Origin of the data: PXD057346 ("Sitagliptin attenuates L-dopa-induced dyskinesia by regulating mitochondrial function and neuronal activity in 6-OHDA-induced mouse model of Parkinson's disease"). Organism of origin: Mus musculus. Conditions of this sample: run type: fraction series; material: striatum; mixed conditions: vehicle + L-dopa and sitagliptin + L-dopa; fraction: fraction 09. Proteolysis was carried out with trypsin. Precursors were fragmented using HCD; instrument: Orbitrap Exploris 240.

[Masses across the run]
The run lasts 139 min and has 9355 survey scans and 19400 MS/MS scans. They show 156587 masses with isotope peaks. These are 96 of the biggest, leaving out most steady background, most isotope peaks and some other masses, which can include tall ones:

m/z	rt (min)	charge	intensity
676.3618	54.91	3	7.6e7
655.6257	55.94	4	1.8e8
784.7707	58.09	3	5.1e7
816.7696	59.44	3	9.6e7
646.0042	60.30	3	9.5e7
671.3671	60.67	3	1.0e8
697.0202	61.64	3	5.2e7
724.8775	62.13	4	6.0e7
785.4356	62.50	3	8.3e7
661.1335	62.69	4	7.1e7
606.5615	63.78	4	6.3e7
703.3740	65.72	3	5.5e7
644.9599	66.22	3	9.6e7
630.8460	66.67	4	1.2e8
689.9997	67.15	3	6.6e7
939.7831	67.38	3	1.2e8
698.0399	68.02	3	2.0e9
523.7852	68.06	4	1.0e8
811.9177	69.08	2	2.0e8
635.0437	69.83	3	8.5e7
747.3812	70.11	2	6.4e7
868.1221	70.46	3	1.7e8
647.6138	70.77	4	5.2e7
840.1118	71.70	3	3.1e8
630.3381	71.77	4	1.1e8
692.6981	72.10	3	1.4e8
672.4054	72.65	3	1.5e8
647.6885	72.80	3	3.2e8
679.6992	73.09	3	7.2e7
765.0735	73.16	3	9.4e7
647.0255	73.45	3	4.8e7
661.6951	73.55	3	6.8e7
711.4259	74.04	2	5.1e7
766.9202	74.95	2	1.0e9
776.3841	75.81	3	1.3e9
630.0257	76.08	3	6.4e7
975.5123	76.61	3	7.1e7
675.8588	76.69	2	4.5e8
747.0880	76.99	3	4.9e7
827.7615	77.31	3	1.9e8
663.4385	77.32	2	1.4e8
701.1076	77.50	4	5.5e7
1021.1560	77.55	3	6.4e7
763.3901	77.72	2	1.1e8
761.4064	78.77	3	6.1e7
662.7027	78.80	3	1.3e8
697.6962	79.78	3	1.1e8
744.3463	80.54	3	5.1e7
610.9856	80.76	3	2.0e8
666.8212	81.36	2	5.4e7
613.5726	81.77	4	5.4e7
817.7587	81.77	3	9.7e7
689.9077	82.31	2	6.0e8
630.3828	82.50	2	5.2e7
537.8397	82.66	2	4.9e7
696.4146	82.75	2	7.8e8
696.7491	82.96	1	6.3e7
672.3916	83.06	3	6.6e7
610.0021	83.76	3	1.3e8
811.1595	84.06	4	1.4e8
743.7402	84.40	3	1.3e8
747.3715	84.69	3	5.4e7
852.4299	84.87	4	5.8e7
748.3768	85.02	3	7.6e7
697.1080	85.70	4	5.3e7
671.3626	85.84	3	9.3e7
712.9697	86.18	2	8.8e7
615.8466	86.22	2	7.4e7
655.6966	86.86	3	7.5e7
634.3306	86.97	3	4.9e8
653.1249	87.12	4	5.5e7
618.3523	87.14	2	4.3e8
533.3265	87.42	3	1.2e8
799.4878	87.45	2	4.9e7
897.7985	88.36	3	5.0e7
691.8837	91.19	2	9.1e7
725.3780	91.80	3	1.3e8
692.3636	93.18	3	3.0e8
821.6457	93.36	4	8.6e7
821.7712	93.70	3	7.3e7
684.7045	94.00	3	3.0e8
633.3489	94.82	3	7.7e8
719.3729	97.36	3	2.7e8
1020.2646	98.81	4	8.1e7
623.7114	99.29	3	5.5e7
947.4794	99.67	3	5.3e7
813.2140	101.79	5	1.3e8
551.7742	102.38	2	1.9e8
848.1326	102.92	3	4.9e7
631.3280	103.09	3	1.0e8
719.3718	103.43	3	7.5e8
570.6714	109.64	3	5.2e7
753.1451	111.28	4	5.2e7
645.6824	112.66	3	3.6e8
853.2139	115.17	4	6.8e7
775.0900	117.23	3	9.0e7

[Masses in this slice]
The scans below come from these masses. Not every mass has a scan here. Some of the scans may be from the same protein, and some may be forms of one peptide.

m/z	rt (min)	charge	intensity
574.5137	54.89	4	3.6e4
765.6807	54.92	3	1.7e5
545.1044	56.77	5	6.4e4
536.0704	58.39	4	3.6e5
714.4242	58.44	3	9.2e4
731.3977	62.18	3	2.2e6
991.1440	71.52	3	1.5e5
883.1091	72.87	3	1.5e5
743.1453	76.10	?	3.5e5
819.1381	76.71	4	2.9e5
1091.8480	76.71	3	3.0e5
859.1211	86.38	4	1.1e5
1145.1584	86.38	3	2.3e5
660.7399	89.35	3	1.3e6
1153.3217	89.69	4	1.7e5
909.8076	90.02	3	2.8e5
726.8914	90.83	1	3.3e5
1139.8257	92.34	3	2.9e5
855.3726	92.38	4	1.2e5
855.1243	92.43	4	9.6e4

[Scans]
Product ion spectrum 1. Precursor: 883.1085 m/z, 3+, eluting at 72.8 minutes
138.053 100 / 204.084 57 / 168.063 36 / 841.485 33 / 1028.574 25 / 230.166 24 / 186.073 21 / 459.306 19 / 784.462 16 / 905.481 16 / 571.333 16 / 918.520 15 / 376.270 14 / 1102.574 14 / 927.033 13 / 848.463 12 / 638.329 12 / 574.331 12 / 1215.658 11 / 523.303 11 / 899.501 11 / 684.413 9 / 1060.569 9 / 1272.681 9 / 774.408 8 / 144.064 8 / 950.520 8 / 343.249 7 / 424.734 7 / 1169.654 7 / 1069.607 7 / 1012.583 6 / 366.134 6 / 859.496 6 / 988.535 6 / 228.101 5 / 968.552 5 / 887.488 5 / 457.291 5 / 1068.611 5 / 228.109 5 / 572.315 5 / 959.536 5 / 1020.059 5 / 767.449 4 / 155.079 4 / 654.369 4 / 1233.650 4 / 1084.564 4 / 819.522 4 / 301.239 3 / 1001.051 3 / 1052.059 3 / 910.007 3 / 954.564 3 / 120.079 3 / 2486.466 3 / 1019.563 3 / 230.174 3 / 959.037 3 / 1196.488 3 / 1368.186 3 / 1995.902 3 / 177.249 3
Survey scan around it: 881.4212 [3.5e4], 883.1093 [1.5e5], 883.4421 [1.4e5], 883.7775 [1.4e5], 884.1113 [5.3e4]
What each peak is: 376.270 -> y1; 523.303 -> y2; 638.329 -> y3; 848.463 -> y5; 424.734 -> y5^2; 905.481 -> y6; 1233.650 -> y9; 343.249 -> b1; 457.291 -> b2; 571.333 -> b3; 684.413 -> b4; 899.501 -> b6; 1012.583 -> b7; 1069.607 -> b8; 459.306 -> y2-CH4SO; 574.331 -> y3-CH4SO; 784.462 -> y5-CH4SO; 841.485 -> y6-CH4SO; 954.564 -> y7-CH4SO; 1068.611 -> y8-CH4SO; 1169.654 -> y9-CH4SO; 767.449 -> b5-H2O; 138.053 -> HexNAc fragment; 144.064 -> HexNAc fragment; 168.063 -> HexNAc-2H2O; 186.073 -> HexNAc-H2O; 204.084 -> HexNAc; 366.134 -> HexHexNAc; 959.037 -> Y0^2; 1060.569 -> Y1^2; 155.079 -> int. GP; 230.166 -> intact tag; 959.536 -> Y0^2 iso1
Suggested sequence: [TMT6plex]-LNNITNIGPLDM[Oxidation]K[TMT6plex] plus an N-glycan near 730 Da; its composition is open (confidence 90%)
Source protein: Transmembrane protein 106B (Tmem106b, Q80X71)

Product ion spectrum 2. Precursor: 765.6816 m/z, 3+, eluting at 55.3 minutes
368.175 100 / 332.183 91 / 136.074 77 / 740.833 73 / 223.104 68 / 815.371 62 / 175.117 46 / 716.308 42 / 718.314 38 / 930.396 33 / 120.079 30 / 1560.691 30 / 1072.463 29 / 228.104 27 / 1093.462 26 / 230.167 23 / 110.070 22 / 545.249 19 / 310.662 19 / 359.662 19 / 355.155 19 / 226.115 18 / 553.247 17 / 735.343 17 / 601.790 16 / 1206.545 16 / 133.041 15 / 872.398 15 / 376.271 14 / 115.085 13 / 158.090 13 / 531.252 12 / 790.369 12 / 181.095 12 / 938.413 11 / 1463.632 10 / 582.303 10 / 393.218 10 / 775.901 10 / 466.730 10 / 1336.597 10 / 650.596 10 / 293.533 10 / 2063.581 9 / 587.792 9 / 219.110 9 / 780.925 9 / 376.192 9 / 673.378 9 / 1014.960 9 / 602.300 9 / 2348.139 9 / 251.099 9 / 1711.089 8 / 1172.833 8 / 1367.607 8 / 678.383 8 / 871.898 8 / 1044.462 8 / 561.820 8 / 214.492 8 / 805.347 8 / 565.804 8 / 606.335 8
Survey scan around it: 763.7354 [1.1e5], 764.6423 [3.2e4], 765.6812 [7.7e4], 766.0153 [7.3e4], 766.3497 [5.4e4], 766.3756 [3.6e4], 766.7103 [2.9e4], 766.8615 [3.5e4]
What each peak is: 175.117 -> y1; 393.218 -> y3; 553.247 -> y4; 716.308 -> y5; 815.371 -> y6; 930.396 -> y7; 1093.462 -> y8; 1206.545 -> y9; 1560.691 -> y12; 251.099 -> b2; 310.662 -> b5^2; 735.343 -> b6; 368.175 -> b6^2; 545.249 -> b9^2; 601.790 -> b10^2; 740.833 -> b12^2; 790.369 -> b13^2; 871.898 -> b14^2; 158.090 -> y1-NH3; 376.192 -> y3-NH3; 718.314 -> b6-NH3; 359.662 -> b6-NH3^2; 1072.463 -> b9-NH3; 1463.632 -> b12-NH3; 223.104 -> a2; 219.110 -> int. FA; 226.115 -> int. PQ; 355.155 -> int. PQE; 120.079 -> F immonium; 133.041 -> C(cam) immonium; 136.074 -> Y immonium; 872.398 -> b14^2 iso1
Suggested sequence: SYGRRDPQELYDVYC[Carbamidomethyl]FAR (confidence 99%)
Source protein: Neurocan core protein (Ncan, P55066)

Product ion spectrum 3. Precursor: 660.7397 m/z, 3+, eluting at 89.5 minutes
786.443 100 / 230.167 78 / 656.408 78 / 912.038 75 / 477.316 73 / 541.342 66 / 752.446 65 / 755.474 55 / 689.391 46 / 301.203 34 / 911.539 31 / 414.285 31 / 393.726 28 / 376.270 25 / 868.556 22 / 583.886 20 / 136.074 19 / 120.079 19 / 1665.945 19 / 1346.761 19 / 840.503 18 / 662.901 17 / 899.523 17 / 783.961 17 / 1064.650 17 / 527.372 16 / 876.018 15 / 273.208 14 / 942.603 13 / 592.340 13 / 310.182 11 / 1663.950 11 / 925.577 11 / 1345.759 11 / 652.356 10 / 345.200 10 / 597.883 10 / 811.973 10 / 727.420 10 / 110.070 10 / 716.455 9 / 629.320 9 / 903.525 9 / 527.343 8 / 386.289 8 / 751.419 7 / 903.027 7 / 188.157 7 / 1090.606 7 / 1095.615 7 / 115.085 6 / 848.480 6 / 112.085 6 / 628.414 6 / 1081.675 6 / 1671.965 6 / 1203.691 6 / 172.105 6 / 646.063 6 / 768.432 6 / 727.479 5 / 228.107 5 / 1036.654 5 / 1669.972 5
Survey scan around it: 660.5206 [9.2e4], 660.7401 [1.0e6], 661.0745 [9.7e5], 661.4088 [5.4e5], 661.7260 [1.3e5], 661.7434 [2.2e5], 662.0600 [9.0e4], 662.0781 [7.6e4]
What each peak is: 376.270 -> y1; 477.316 -> y2; 592.340 -> y3; 689.391 -> y4; 345.200 -> y4^2; 786.443 -> y5; 393.726 -> y5^2; 899.523 -> y6; 662.901 -> y10^2; 727.420 -> y11^2; 783.961 -> y12^2; 840.503 -> y13^2; 301.203 -> b1; 414.285 -> b2; 527.372 -> b3; 656.408 -> b4; 755.474 -> b5; 868.556 -> b6; 925.577 -> b7; 1081.675 -> b8; 541.342 -> b8^2; 597.883 -> b9^2; 752.446 -> b12^2; 768.432 -> y5-H2O; 1095.615 -> y8-NH3; 1064.650 -> b8-NH3; 273.208 -> a1; 386.289 -> a2; 628.414 -> a4; 727.479 -> a5; 112.085 -> R-NH3 immonium; 230.167 -> intact tag
Suggested sequence: [TMT6plex]-ALLEVLGRLPPDTK[TMT6plex] (confidence 99%)
Source protein: Hydroxyacylglutathione hydrolase, mitochondrial (Hagh, Q99KB8)

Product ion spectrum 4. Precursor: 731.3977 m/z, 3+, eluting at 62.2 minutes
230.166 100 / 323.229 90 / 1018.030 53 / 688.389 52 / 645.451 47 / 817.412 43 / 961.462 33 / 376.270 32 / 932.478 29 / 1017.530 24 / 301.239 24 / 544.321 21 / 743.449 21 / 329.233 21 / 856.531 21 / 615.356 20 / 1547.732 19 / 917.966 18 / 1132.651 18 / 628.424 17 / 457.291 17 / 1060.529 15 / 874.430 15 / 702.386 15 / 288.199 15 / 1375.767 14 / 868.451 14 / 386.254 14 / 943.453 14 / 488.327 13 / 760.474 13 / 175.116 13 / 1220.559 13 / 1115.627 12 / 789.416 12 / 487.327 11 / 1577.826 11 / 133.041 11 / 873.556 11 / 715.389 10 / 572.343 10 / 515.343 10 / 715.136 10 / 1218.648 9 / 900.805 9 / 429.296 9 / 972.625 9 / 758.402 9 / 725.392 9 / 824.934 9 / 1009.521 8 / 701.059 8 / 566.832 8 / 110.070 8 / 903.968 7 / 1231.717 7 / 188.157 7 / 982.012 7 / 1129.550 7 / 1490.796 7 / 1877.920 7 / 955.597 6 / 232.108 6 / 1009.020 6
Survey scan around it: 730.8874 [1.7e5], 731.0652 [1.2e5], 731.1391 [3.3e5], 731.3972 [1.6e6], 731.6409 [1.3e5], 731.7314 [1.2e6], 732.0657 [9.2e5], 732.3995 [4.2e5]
What each peak is: 376.270 -> y1; 645.451 -> y3; 323.229 -> y3^2; 760.474 -> y4; 873.556 -> y5; 972.625 -> y6; 1132.651 -> y7; 566.832 -> y7^2; 1231.717 -> y8; 1375.767 -> y10; 688.389 -> y10^2; 1490.796 -> y11; 1577.826 -> y12; 789.416 -> y12^2; 824.934 -> y13^2; 868.451 -> y14^2; 903.968 -> y15^2; 932.478 -> y16^2; 329.233 -> b1; 386.254 -> b2; 457.291 -> b3; 544.321 -> b4; 615.356 -> b5; 702.386 -> b6; 817.412 -> b7; 874.430 -> b8; 961.462 -> b9; 1060.529 -> b10; 1220.559 -> b11; 1547.732 -> b14; 515.343 -> y2-NH3; 628.424 -> y3-NH3; 743.449 -> y4-NH3; 856.531 -> y5-NH3; 955.597 -> y6-NH3; 1115.627 -> y7-NH3; 943.453 -> b9-H2O; 301.239 -> a1; 429.296 -> a3; 725.392 -> p-H2O^3; 133.041 -> C(cam) immonium; 230.166 -> intact tag
Suggested sequence: [TMT6plex]-VGASASDGSVC[Carbamidomethyl]VLDLRK[TMT6plex] (confidence 99%)
Source protein: F-box-like/WD repeat-containing protein TBL1XR1 (Tbl1xr1, Q8BHJ5) (or a close relative)

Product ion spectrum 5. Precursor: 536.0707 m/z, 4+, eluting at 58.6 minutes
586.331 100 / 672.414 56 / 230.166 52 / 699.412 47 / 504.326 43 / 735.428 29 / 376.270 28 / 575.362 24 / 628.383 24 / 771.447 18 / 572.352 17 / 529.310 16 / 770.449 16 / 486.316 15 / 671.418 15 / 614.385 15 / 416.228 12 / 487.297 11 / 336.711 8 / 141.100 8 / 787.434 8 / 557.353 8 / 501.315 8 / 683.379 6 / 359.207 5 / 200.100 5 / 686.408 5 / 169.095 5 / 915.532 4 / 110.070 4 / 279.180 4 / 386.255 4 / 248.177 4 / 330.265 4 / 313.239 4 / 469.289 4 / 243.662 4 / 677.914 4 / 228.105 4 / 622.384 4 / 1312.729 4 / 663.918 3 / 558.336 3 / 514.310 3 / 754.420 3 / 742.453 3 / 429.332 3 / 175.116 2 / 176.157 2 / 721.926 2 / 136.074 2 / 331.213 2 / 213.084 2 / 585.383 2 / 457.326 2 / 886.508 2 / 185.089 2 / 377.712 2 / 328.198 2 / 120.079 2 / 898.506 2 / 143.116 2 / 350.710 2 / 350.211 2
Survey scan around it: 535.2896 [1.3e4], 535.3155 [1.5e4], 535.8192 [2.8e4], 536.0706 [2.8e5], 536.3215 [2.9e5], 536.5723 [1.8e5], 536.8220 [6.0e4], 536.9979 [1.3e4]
What each peak is: 376.270 -> y1; 504.326 -> y2; 575.362 -> y3; 672.414 -> y4; 336.711 -> y4^2; 787.434 -> y5; 886.508 -> y6; 622.384 -> y7^2; 686.408 -> y8^2; 721.926 -> y9^2; 359.207 -> b1; 416.228 -> b2; 529.310 -> b3; 586.331 -> b4; 699.412 -> b5; 770.449 -> b6; 898.506 -> b7; 628.383 -> b8^2; 677.914 -> b9^2; 735.428 -> b10^2; 486.316 -> y2-H2O; 487.297 -> y2-NH3; 557.353 -> y3-H2O; 558.336 -> y3-NH3; 328.198 -> y4-NH3^2; 331.213 -> a1; 501.315 -> a3; 671.418 -> a5; 742.453 -> a6; 141.100 -> int. PA-CO; 169.095 -> int. PA; 185.089 -> int. DP-CO; 200.100 -> int. AQ; 213.084 -> int. DP; 429.332 -> int. K[TMT6plex]V-CO; 457.326 -> int. K[TMT6plex]V; 572.352 -> int. K[TMT6plex]VD; 585.383 -> int. QK[TMT6plex]V; 230.166 -> intact tag
Suggested sequence: [TMT6plex]-EGLGLAQK[TMT6plex]VDPAQK[TMT6plex] (confidence 99%)
Source protein: CCR4-NOT transcription complex subunit 3 (Cnot3, Q8K0V4)

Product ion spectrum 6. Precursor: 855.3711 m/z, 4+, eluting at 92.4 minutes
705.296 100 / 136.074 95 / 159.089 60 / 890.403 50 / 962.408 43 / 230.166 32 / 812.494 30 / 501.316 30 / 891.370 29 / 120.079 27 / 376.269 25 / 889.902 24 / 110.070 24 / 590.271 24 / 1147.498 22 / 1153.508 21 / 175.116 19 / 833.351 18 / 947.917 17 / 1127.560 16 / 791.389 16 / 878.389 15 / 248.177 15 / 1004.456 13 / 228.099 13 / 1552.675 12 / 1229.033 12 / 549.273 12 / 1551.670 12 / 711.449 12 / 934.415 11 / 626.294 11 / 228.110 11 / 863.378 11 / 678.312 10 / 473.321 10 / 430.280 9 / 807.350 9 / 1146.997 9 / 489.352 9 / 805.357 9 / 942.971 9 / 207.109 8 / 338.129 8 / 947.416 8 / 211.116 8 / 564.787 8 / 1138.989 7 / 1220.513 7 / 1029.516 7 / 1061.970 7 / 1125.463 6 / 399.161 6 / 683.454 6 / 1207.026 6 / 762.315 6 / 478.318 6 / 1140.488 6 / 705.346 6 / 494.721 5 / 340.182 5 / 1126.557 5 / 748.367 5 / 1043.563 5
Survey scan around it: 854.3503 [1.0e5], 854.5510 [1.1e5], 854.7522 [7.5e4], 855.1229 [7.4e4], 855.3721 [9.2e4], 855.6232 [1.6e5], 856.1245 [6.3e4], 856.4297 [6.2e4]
What each peak is: 175.116 -> y1; 549.273 -> y4; 678.312 -> y5; 807.350 -> y6; 878.389 -> y7; 1153.508 -> y9; 1551.670 -> y12; 889.902 -> y14^2; 947.416 -> y15^2; 1147.498 -> y19^2; 1229.033 -> y20^2; 590.271 -> b3; 705.296 -> b4; 891.370 -> b5; 962.408 -> b6; 1125.463 -> b7; 494.721 -> y8-H2O^2; 1138.989 -> y19-NH3^2; 1220.513 -> y20-NH3^2; 863.378 -> a5; 934.415 -> a6; 399.161 -> int. PWD; 120.079 -> F immonium; 136.074 -> Y immonium; 159.089 -> W immonium; 230.166 -> intact tag; 890.403 -> y14^2 iso1; 947.917 -> y15^2 iso1; 1552.675 -> y12 iso1
Suggested sequence: [TMT6plex]-MNDDWAYGN[Deamidated]DIDARPWDFQAEEC[Carbamidomethyl]TLR (confidence 55%); alternatively [TMT6plex]-MNDDWAYGNDIDARPWDFQAEEC[Carbamidomethyl]TLR with an M+1 precursor (confidence 25%)
Source protein: Striatin-interacting proteins 2 (Strip2, Q8C9H6), if the peptide is right

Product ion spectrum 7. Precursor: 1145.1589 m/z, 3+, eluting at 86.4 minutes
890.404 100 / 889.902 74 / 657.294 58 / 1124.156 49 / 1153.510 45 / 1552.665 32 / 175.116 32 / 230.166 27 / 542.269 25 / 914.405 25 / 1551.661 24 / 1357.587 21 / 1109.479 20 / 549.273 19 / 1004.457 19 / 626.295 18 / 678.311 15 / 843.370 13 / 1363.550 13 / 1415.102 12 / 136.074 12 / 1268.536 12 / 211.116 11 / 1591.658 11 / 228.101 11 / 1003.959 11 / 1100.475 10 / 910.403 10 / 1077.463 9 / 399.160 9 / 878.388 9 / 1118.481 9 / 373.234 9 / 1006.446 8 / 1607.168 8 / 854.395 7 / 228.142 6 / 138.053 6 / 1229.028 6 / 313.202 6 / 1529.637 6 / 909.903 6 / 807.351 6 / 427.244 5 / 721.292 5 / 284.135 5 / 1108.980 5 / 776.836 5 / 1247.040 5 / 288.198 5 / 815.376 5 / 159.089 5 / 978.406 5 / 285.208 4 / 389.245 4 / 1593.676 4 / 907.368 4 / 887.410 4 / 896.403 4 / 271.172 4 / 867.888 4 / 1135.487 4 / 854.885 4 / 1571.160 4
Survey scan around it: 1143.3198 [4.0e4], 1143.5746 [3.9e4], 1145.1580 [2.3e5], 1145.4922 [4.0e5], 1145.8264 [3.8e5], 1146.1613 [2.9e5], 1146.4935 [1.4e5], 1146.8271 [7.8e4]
What each peak is: 175.116 -> y1; 288.198 -> y2; 389.245 -> y3; 549.273 -> y4; 678.311 -> y5; 807.351 -> y6; 878.388 -> y7; 1006.446 -> y8; 1153.510 -> y9; 1268.536 -> y10; 1551.661 -> y12; 889.902 -> y14^2; 1003.959 -> y16^2; 1118.481 -> y18^2; 721.292 -> b4; 907.368 -> b5; 978.406 -> b6; 271.172 -> y2-NH3; 1109.479 -> y18-H2O^2; 427.244 -> b2-CH4SO; 542.269 -> b3-CH4SO; 657.294 -> b4-CH4SO; 843.370 -> b5-CH4SO; 914.405 -> b6-CH4SO; 1077.463 -> b7-CH4SO; 1363.550 -> b10-CH4SO; 1591.658 -> b12-CH4SO; 399.160 -> int. PWD; 136.074 -> Y immonium; 159.089 -> W immonium; 230.166 -> intact tag; 890.404 -> y14^2 iso1; 1004.457 -> y16^2 iso1; 1552.665 -> y12 iso1
Suggested sequence: [TMT6plex]-M[Oxidation]NDDWAYGNDIDARPWDFQAEEC[Carbamidomethyl]TLR (confidence 99%)
Source protein: Striatin-interacting proteins 2 (Strip2, Q8C9H6)

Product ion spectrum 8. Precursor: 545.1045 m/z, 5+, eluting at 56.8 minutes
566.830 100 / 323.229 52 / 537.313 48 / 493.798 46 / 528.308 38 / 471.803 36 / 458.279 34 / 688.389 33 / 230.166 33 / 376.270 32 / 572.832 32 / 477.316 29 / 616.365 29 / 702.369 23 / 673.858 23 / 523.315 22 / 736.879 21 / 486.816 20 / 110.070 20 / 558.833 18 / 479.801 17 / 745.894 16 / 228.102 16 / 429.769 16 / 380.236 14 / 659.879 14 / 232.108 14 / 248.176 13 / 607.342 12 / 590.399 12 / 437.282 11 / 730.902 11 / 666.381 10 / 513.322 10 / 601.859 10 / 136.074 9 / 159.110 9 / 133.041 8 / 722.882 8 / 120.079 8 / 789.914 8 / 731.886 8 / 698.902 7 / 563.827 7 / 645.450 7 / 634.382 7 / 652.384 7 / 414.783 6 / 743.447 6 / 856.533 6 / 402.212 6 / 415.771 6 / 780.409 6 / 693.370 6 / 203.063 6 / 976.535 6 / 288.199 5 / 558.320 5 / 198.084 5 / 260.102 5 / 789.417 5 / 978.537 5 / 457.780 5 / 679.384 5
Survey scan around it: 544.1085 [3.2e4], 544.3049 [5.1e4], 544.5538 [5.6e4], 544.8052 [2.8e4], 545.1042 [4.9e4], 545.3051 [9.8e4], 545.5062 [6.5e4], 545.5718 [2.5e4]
Compared with scan 4, this peptide measures about 529.31 Da heavier. Shared peaks include that scan's y1, y3, y3^2, y7^2, y10^2 and y12^2.
What each peak is: 376.270 -> y1; 645.450 -> y3; 323.229 -> y3^2; 437.282 -> y5^2; 486.816 -> y6^2; 566.830 -> y7^2; 616.365 -> y8^2; 659.879 -> y9^2; 688.389 -> y10^2; 789.417 -> y12^2; 402.212 -> b2; 380.236 -> b3^2; 429.769 -> b4^2; 458.279 -> b5^2; 493.798 -> b6^2; 537.313 -> b7^2; 572.832 -> b8^2; 673.858 -> b10^2; 702.369 -> b11^2; 743.447 -> y4-NH3; 856.533 -> y5-NH3; 558.320 -> y7-NH3^2; 679.384 -> y10-H2O^2; 780.409 -> y12-H2O^2; 528.308 -> b7-H2O^2; 563.827 -> b8-H2O^2; 607.342 -> b9-H2O^2; 693.370 -> b11-H2O^2; 736.879 -> b12-H2O^2; 203.063 -> int. SD; 232.108 -> int. VC[Carbamidomethyl]-CO; 260.102 -> int. VC[Carbamidomethyl]; 133.041 -> C(cam) immonium; 230.166 -> intact tag; 789.914 -> y12^2 iso1
Suggested sequence: [TMT6plex]-GDK[TMT6plex]VGASASDGSVC[Carbamidomethyl]VLDLRK[TMT6plex] (confidence 99%)
Source protein: F-box-like/WD repeat-containing protein TBL1XR1 (Tbl1xr1, Q8BHJ5) (or a close relative)

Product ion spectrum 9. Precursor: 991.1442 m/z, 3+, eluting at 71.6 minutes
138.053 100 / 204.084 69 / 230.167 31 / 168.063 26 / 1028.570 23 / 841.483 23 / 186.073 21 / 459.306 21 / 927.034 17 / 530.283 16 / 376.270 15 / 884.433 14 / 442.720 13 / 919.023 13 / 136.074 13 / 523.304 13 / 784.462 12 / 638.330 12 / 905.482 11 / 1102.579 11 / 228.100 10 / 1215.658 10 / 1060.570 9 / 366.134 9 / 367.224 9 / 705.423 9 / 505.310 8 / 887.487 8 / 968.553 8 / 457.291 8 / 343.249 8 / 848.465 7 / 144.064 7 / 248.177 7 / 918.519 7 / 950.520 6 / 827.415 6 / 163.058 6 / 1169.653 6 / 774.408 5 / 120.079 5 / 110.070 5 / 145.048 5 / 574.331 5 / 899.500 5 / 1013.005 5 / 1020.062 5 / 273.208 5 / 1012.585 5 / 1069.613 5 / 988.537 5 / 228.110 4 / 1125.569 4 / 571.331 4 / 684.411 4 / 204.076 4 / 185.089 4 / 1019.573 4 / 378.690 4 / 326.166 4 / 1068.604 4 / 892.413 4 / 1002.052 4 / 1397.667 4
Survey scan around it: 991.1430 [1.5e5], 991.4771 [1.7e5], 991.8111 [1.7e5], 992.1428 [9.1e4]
What each peak is: nothing assigned
Suggested sequence: no peptide assigned

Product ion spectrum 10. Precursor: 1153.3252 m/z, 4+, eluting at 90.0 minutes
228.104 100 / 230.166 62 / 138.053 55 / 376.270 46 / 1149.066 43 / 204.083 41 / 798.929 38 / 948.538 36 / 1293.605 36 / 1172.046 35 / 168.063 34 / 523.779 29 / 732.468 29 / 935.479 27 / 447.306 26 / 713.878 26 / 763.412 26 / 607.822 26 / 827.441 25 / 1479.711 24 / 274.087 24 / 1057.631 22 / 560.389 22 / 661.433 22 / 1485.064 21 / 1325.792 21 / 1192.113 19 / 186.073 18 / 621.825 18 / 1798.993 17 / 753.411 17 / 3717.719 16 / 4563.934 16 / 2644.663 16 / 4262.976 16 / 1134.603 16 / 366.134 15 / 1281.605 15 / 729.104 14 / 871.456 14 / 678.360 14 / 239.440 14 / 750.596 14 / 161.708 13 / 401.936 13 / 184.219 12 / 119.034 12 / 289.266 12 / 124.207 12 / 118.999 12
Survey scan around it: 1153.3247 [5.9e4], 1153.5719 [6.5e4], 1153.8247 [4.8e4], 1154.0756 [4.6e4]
What each peak is: 376.270 -> y1; 447.306 -> y2; 560.389 -> y3; 661.433 -> y4; 732.468 -> y5; 1057.631 -> y8; 621.825 -> b9^2; 678.360 -> b10^2; 713.878 -> b11^2; 763.412 -> b12^2; 798.929 -> b13^2; 827.441 -> b14^2; 935.479 -> b16^2; 1172.046 -> b20^2; 230.166 -> intact tag
Suggested sequence: [TMT6plex]-TELSEREPALAVAGSEENDDENEERWVGPLPVEATLAK[TMT6plex] with an M+1 precursor (confidence 30%); alternatively [TMT6plex]-TELSEREPALAVAGSEENDDEN[Deamidated]EERWVGPLPVEATLAK[TMT6plex] (confidence 10%)
Source protein: Peptidylprolyl isomerase domain and WD repeat-containing protein 1 (Ppwd1, Q8CEC6), if the peptide is right

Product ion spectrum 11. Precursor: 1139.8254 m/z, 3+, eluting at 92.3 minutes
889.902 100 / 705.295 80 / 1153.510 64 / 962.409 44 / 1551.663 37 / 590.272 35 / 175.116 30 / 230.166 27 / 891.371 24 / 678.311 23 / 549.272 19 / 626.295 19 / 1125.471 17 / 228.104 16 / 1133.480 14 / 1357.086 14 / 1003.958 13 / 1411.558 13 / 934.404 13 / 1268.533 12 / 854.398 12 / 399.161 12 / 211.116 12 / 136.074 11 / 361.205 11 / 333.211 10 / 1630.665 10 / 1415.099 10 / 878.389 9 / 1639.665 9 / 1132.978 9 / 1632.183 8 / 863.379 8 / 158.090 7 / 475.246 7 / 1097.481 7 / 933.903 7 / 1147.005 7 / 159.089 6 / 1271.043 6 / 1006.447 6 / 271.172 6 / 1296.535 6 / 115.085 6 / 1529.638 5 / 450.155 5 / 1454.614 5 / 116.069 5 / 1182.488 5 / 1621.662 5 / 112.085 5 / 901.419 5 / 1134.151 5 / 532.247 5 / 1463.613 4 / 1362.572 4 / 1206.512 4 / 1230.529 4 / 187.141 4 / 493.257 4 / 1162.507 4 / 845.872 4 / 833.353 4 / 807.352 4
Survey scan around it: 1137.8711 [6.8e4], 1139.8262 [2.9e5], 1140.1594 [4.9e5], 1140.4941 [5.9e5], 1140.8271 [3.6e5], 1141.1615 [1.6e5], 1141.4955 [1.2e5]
Relative to scan 7, the neutral mass is about 16.00 Da lighter. Shared peaks include scan 7's y6, y7, y8, y9, y10, y12, y14^2 and y16^2. Shifted by that mass: that scan's b4 to 705.295, b5 to 891.371, b6 to 962.409.
What each peak is: 175.116 -> y1; 549.272 -> y4; 678.311 -> y5; 807.352 -> y6; 878.389 -> y7; 1006.447 -> y8; 1153.510 -> y9; 1268.533 -> y10; 1454.614 -> y11; 1551.663 -> y12; 889.902 -> y14^2; 1003.958 -> y16^2; 1147.005 -> y19^2; 1357.086 -> y22^2; 361.205 -> b1; 475.246 -> b2; 590.272 -> b3; 705.295 -> b4; 891.371 -> b5; 962.409 -> b6; 1125.471 -> b7; 1182.488 -> b8; 1296.535 -> b9; 1411.558 -> b10; 1639.665 -> b12; 933.903 -> b14^2; 1132.978 -> b17^2; 1206.512 -> b18^2; 158.090 -> y1-NH3; 271.172 -> y2-NH3; 532.247 -> y4-NH3; 845.872 -> y13-NH3^2; 1621.662 -> b12-H2O; 333.211 -> a1; 863.379 -> a5; 1097.481 -> a7; 1134.151 -> p-NH3^3; 399.161 -> int. PWD; 450.155 -> int. YGND; 112.085 -> R-NH3 immonium; 136.074 -> Y immonium; 159.089 -> W immonium; 230.166 -> intact tag; 934.404 -> b14^2 iso1; 1133.480 -> b17^2 iso1
Suggested sequence: [TMT6plex]-MNDDWAYGNDIDARPWDFQAEEC[Carbamidomethyl]TLR (confidence 99%)
Source protein: Striatin-interacting proteins 2 (Strip2, Q8C9H6)

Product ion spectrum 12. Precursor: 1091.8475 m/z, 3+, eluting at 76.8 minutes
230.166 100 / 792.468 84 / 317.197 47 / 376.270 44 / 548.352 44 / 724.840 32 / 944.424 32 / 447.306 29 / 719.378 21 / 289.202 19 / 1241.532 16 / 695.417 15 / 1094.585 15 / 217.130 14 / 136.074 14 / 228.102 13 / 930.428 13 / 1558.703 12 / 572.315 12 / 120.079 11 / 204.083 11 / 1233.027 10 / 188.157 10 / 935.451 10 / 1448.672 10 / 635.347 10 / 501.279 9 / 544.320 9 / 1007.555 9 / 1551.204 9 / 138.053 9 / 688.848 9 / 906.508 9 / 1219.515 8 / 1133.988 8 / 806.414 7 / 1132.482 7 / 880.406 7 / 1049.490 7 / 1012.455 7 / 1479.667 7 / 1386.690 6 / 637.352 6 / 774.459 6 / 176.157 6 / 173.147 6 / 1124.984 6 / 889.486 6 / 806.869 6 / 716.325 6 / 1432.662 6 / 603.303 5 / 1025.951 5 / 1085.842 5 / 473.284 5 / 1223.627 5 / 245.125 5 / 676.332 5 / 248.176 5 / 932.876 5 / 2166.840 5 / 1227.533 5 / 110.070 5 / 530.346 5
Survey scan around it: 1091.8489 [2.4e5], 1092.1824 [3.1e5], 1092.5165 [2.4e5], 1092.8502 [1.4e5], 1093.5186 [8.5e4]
What each peak is: 376.270 -> y1; 447.306 -> y2; 548.352 -> y3; 695.417 -> y4; 792.468 -> y5; 906.508 -> y6; 1007.555 -> y7; 1094.585 -> y8; 1223.627 -> y9; 1386.690 -> y10; 317.197 -> b1; 501.279 -> b3; 572.315 -> b4; 719.378 -> b5; 806.414 -> b6; 935.451 -> b7; 1049.490 -> b8; 603.303 -> b9^2; 1448.672 -> b11; 724.840 -> b11^2; 944.424 -> b14^2; 1025.951 -> b15^2; 1133.988 -> b17^2; 1241.532 -> b19^2; 530.346 -> y3-H2O; 774.459 -> y5-H2O; 889.486 -> y6-NH3; 716.325 -> b11-NH3^2; 1124.984 -> b17-H2O^2; 1233.027 -> b19-NH3^2; 289.202 -> a1; 473.284 -> a3; 544.320 -> a4; 1085.842 -> p-H2O^3; 217.130 -> int. PF-CO; 245.125 -> int. PF; 120.079 -> F immonium; 136.074 -> Y immonium; 230.166 -> intact tag
Suggested sequence: [TMT6plex]-SPSAFSENRQDYFEYESTNPFTAK[TMT6plex] (confidence 99%)
Source protein: Rab11 family-interacting protein 2 (Rab11fip2, G3XA57)

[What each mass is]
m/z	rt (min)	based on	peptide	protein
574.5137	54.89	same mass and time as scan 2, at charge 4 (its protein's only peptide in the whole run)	SYGRRDPQELYDVYC[Carbamidomethyl]FAR	Ncan (rests on one peptide)
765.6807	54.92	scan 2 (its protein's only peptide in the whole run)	SYGRRDPQELYDVYC[Carbamidomethyl]FAR	Ncan (rests on one peptide)
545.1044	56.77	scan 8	[TMT6plex]-GDK[TMT6plex]VGASASDGSVC[Carbamidomethyl]VLDLRK[TMT6plex]	Tbl1xr1 (or a close relative)
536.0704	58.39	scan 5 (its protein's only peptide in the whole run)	[TMT6plex]-EGLGLAQK[TMT6plex]VDPAQK[TMT6plex]	Cnot3 (rests on one peptide)
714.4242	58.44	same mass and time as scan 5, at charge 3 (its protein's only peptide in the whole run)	[TMT6plex]-EGLGLAQK[TMT6plex]VDPAQK[TMT6plex]	Cnot3 (rests on one peptide)
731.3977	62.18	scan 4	[TMT6plex]-VGASASDGSVC[Carbamidomethyl]VLDLRK[TMT6plex]	Tbl1xr1 (or a close relative)
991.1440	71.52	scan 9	unknown	-
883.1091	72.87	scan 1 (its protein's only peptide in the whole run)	[TMT6plex]-LNNITNIGPLDM[Oxidation]K[TMT6plex] with an N-glycan of about 730 Da, composition not settled	Tmem106b (rests on one peptide)
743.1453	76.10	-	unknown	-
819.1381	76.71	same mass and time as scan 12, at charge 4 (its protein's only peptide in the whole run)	[TMT6plex]-SPSAFSENRQDYFEYESTNPFTAK[TMT6plex]	Rab11fip2 (rests on one peptide)
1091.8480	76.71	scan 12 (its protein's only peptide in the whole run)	[TMT6plex]-SPSAFSENRQDYFEYESTNPFTAK[TMT6plex]	Rab11fip2 (rests on one peptide)
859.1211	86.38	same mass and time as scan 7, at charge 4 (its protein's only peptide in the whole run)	[TMT6plex]-M[Oxidation]NDDWAYGNDIDARPWDFQAEEC[Carbamidomethyl]TLR	Strip2 (rests on one peptide)
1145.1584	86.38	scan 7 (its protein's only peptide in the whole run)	[TMT6plex]-M[Oxidation]NDDWAYGNDIDARPWDFQAEEC[Carbamidomethyl]TLR	Strip2 (rests on one peptide)
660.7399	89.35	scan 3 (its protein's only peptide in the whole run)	[TMT6plex]-ALLEVLGRLPPDTK[TMT6plex]	Hagh (rests on one peptide)
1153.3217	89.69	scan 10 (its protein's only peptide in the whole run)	[TMT6plex]-TELSEREPALAVAGSEENDDENEERWVGPLPVEATLAK[TMT6plex] with an M+1 precursor (only a guess)	Ppwd1, if the peptide is right (rests on one peptide)
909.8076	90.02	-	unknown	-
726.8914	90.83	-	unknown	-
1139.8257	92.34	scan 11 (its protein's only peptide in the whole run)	[TMT6plex]-MNDDWAYGNDIDARPWDFQAEEC[Carbamidomethyl]TLR	Strip2 (rests on one peptide)
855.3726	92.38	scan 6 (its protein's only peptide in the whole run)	[TMT6plex]-MNDDWAYGN[Deamidated]DIDARPWDFQAEEC[Carbamidomethyl]TLR (uncertain)	Strip2, if the peptide is right (rests on one peptide)
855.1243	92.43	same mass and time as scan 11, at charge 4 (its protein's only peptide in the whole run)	[TMT6plex]-MNDDWAYGNDIDARPWDFQAEEC[Carbamidomethyl]TLR	Strip2 (rests on one peptide)

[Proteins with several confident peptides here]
- Scans 4 and 8: 2 peptides of F-box-like/WD repeat-containing protein TBL1XR1 (Tbl1xr1, Q8BHJ5). These scans cover residues 495-514 of its 514 residues. Each could also come from a close relative.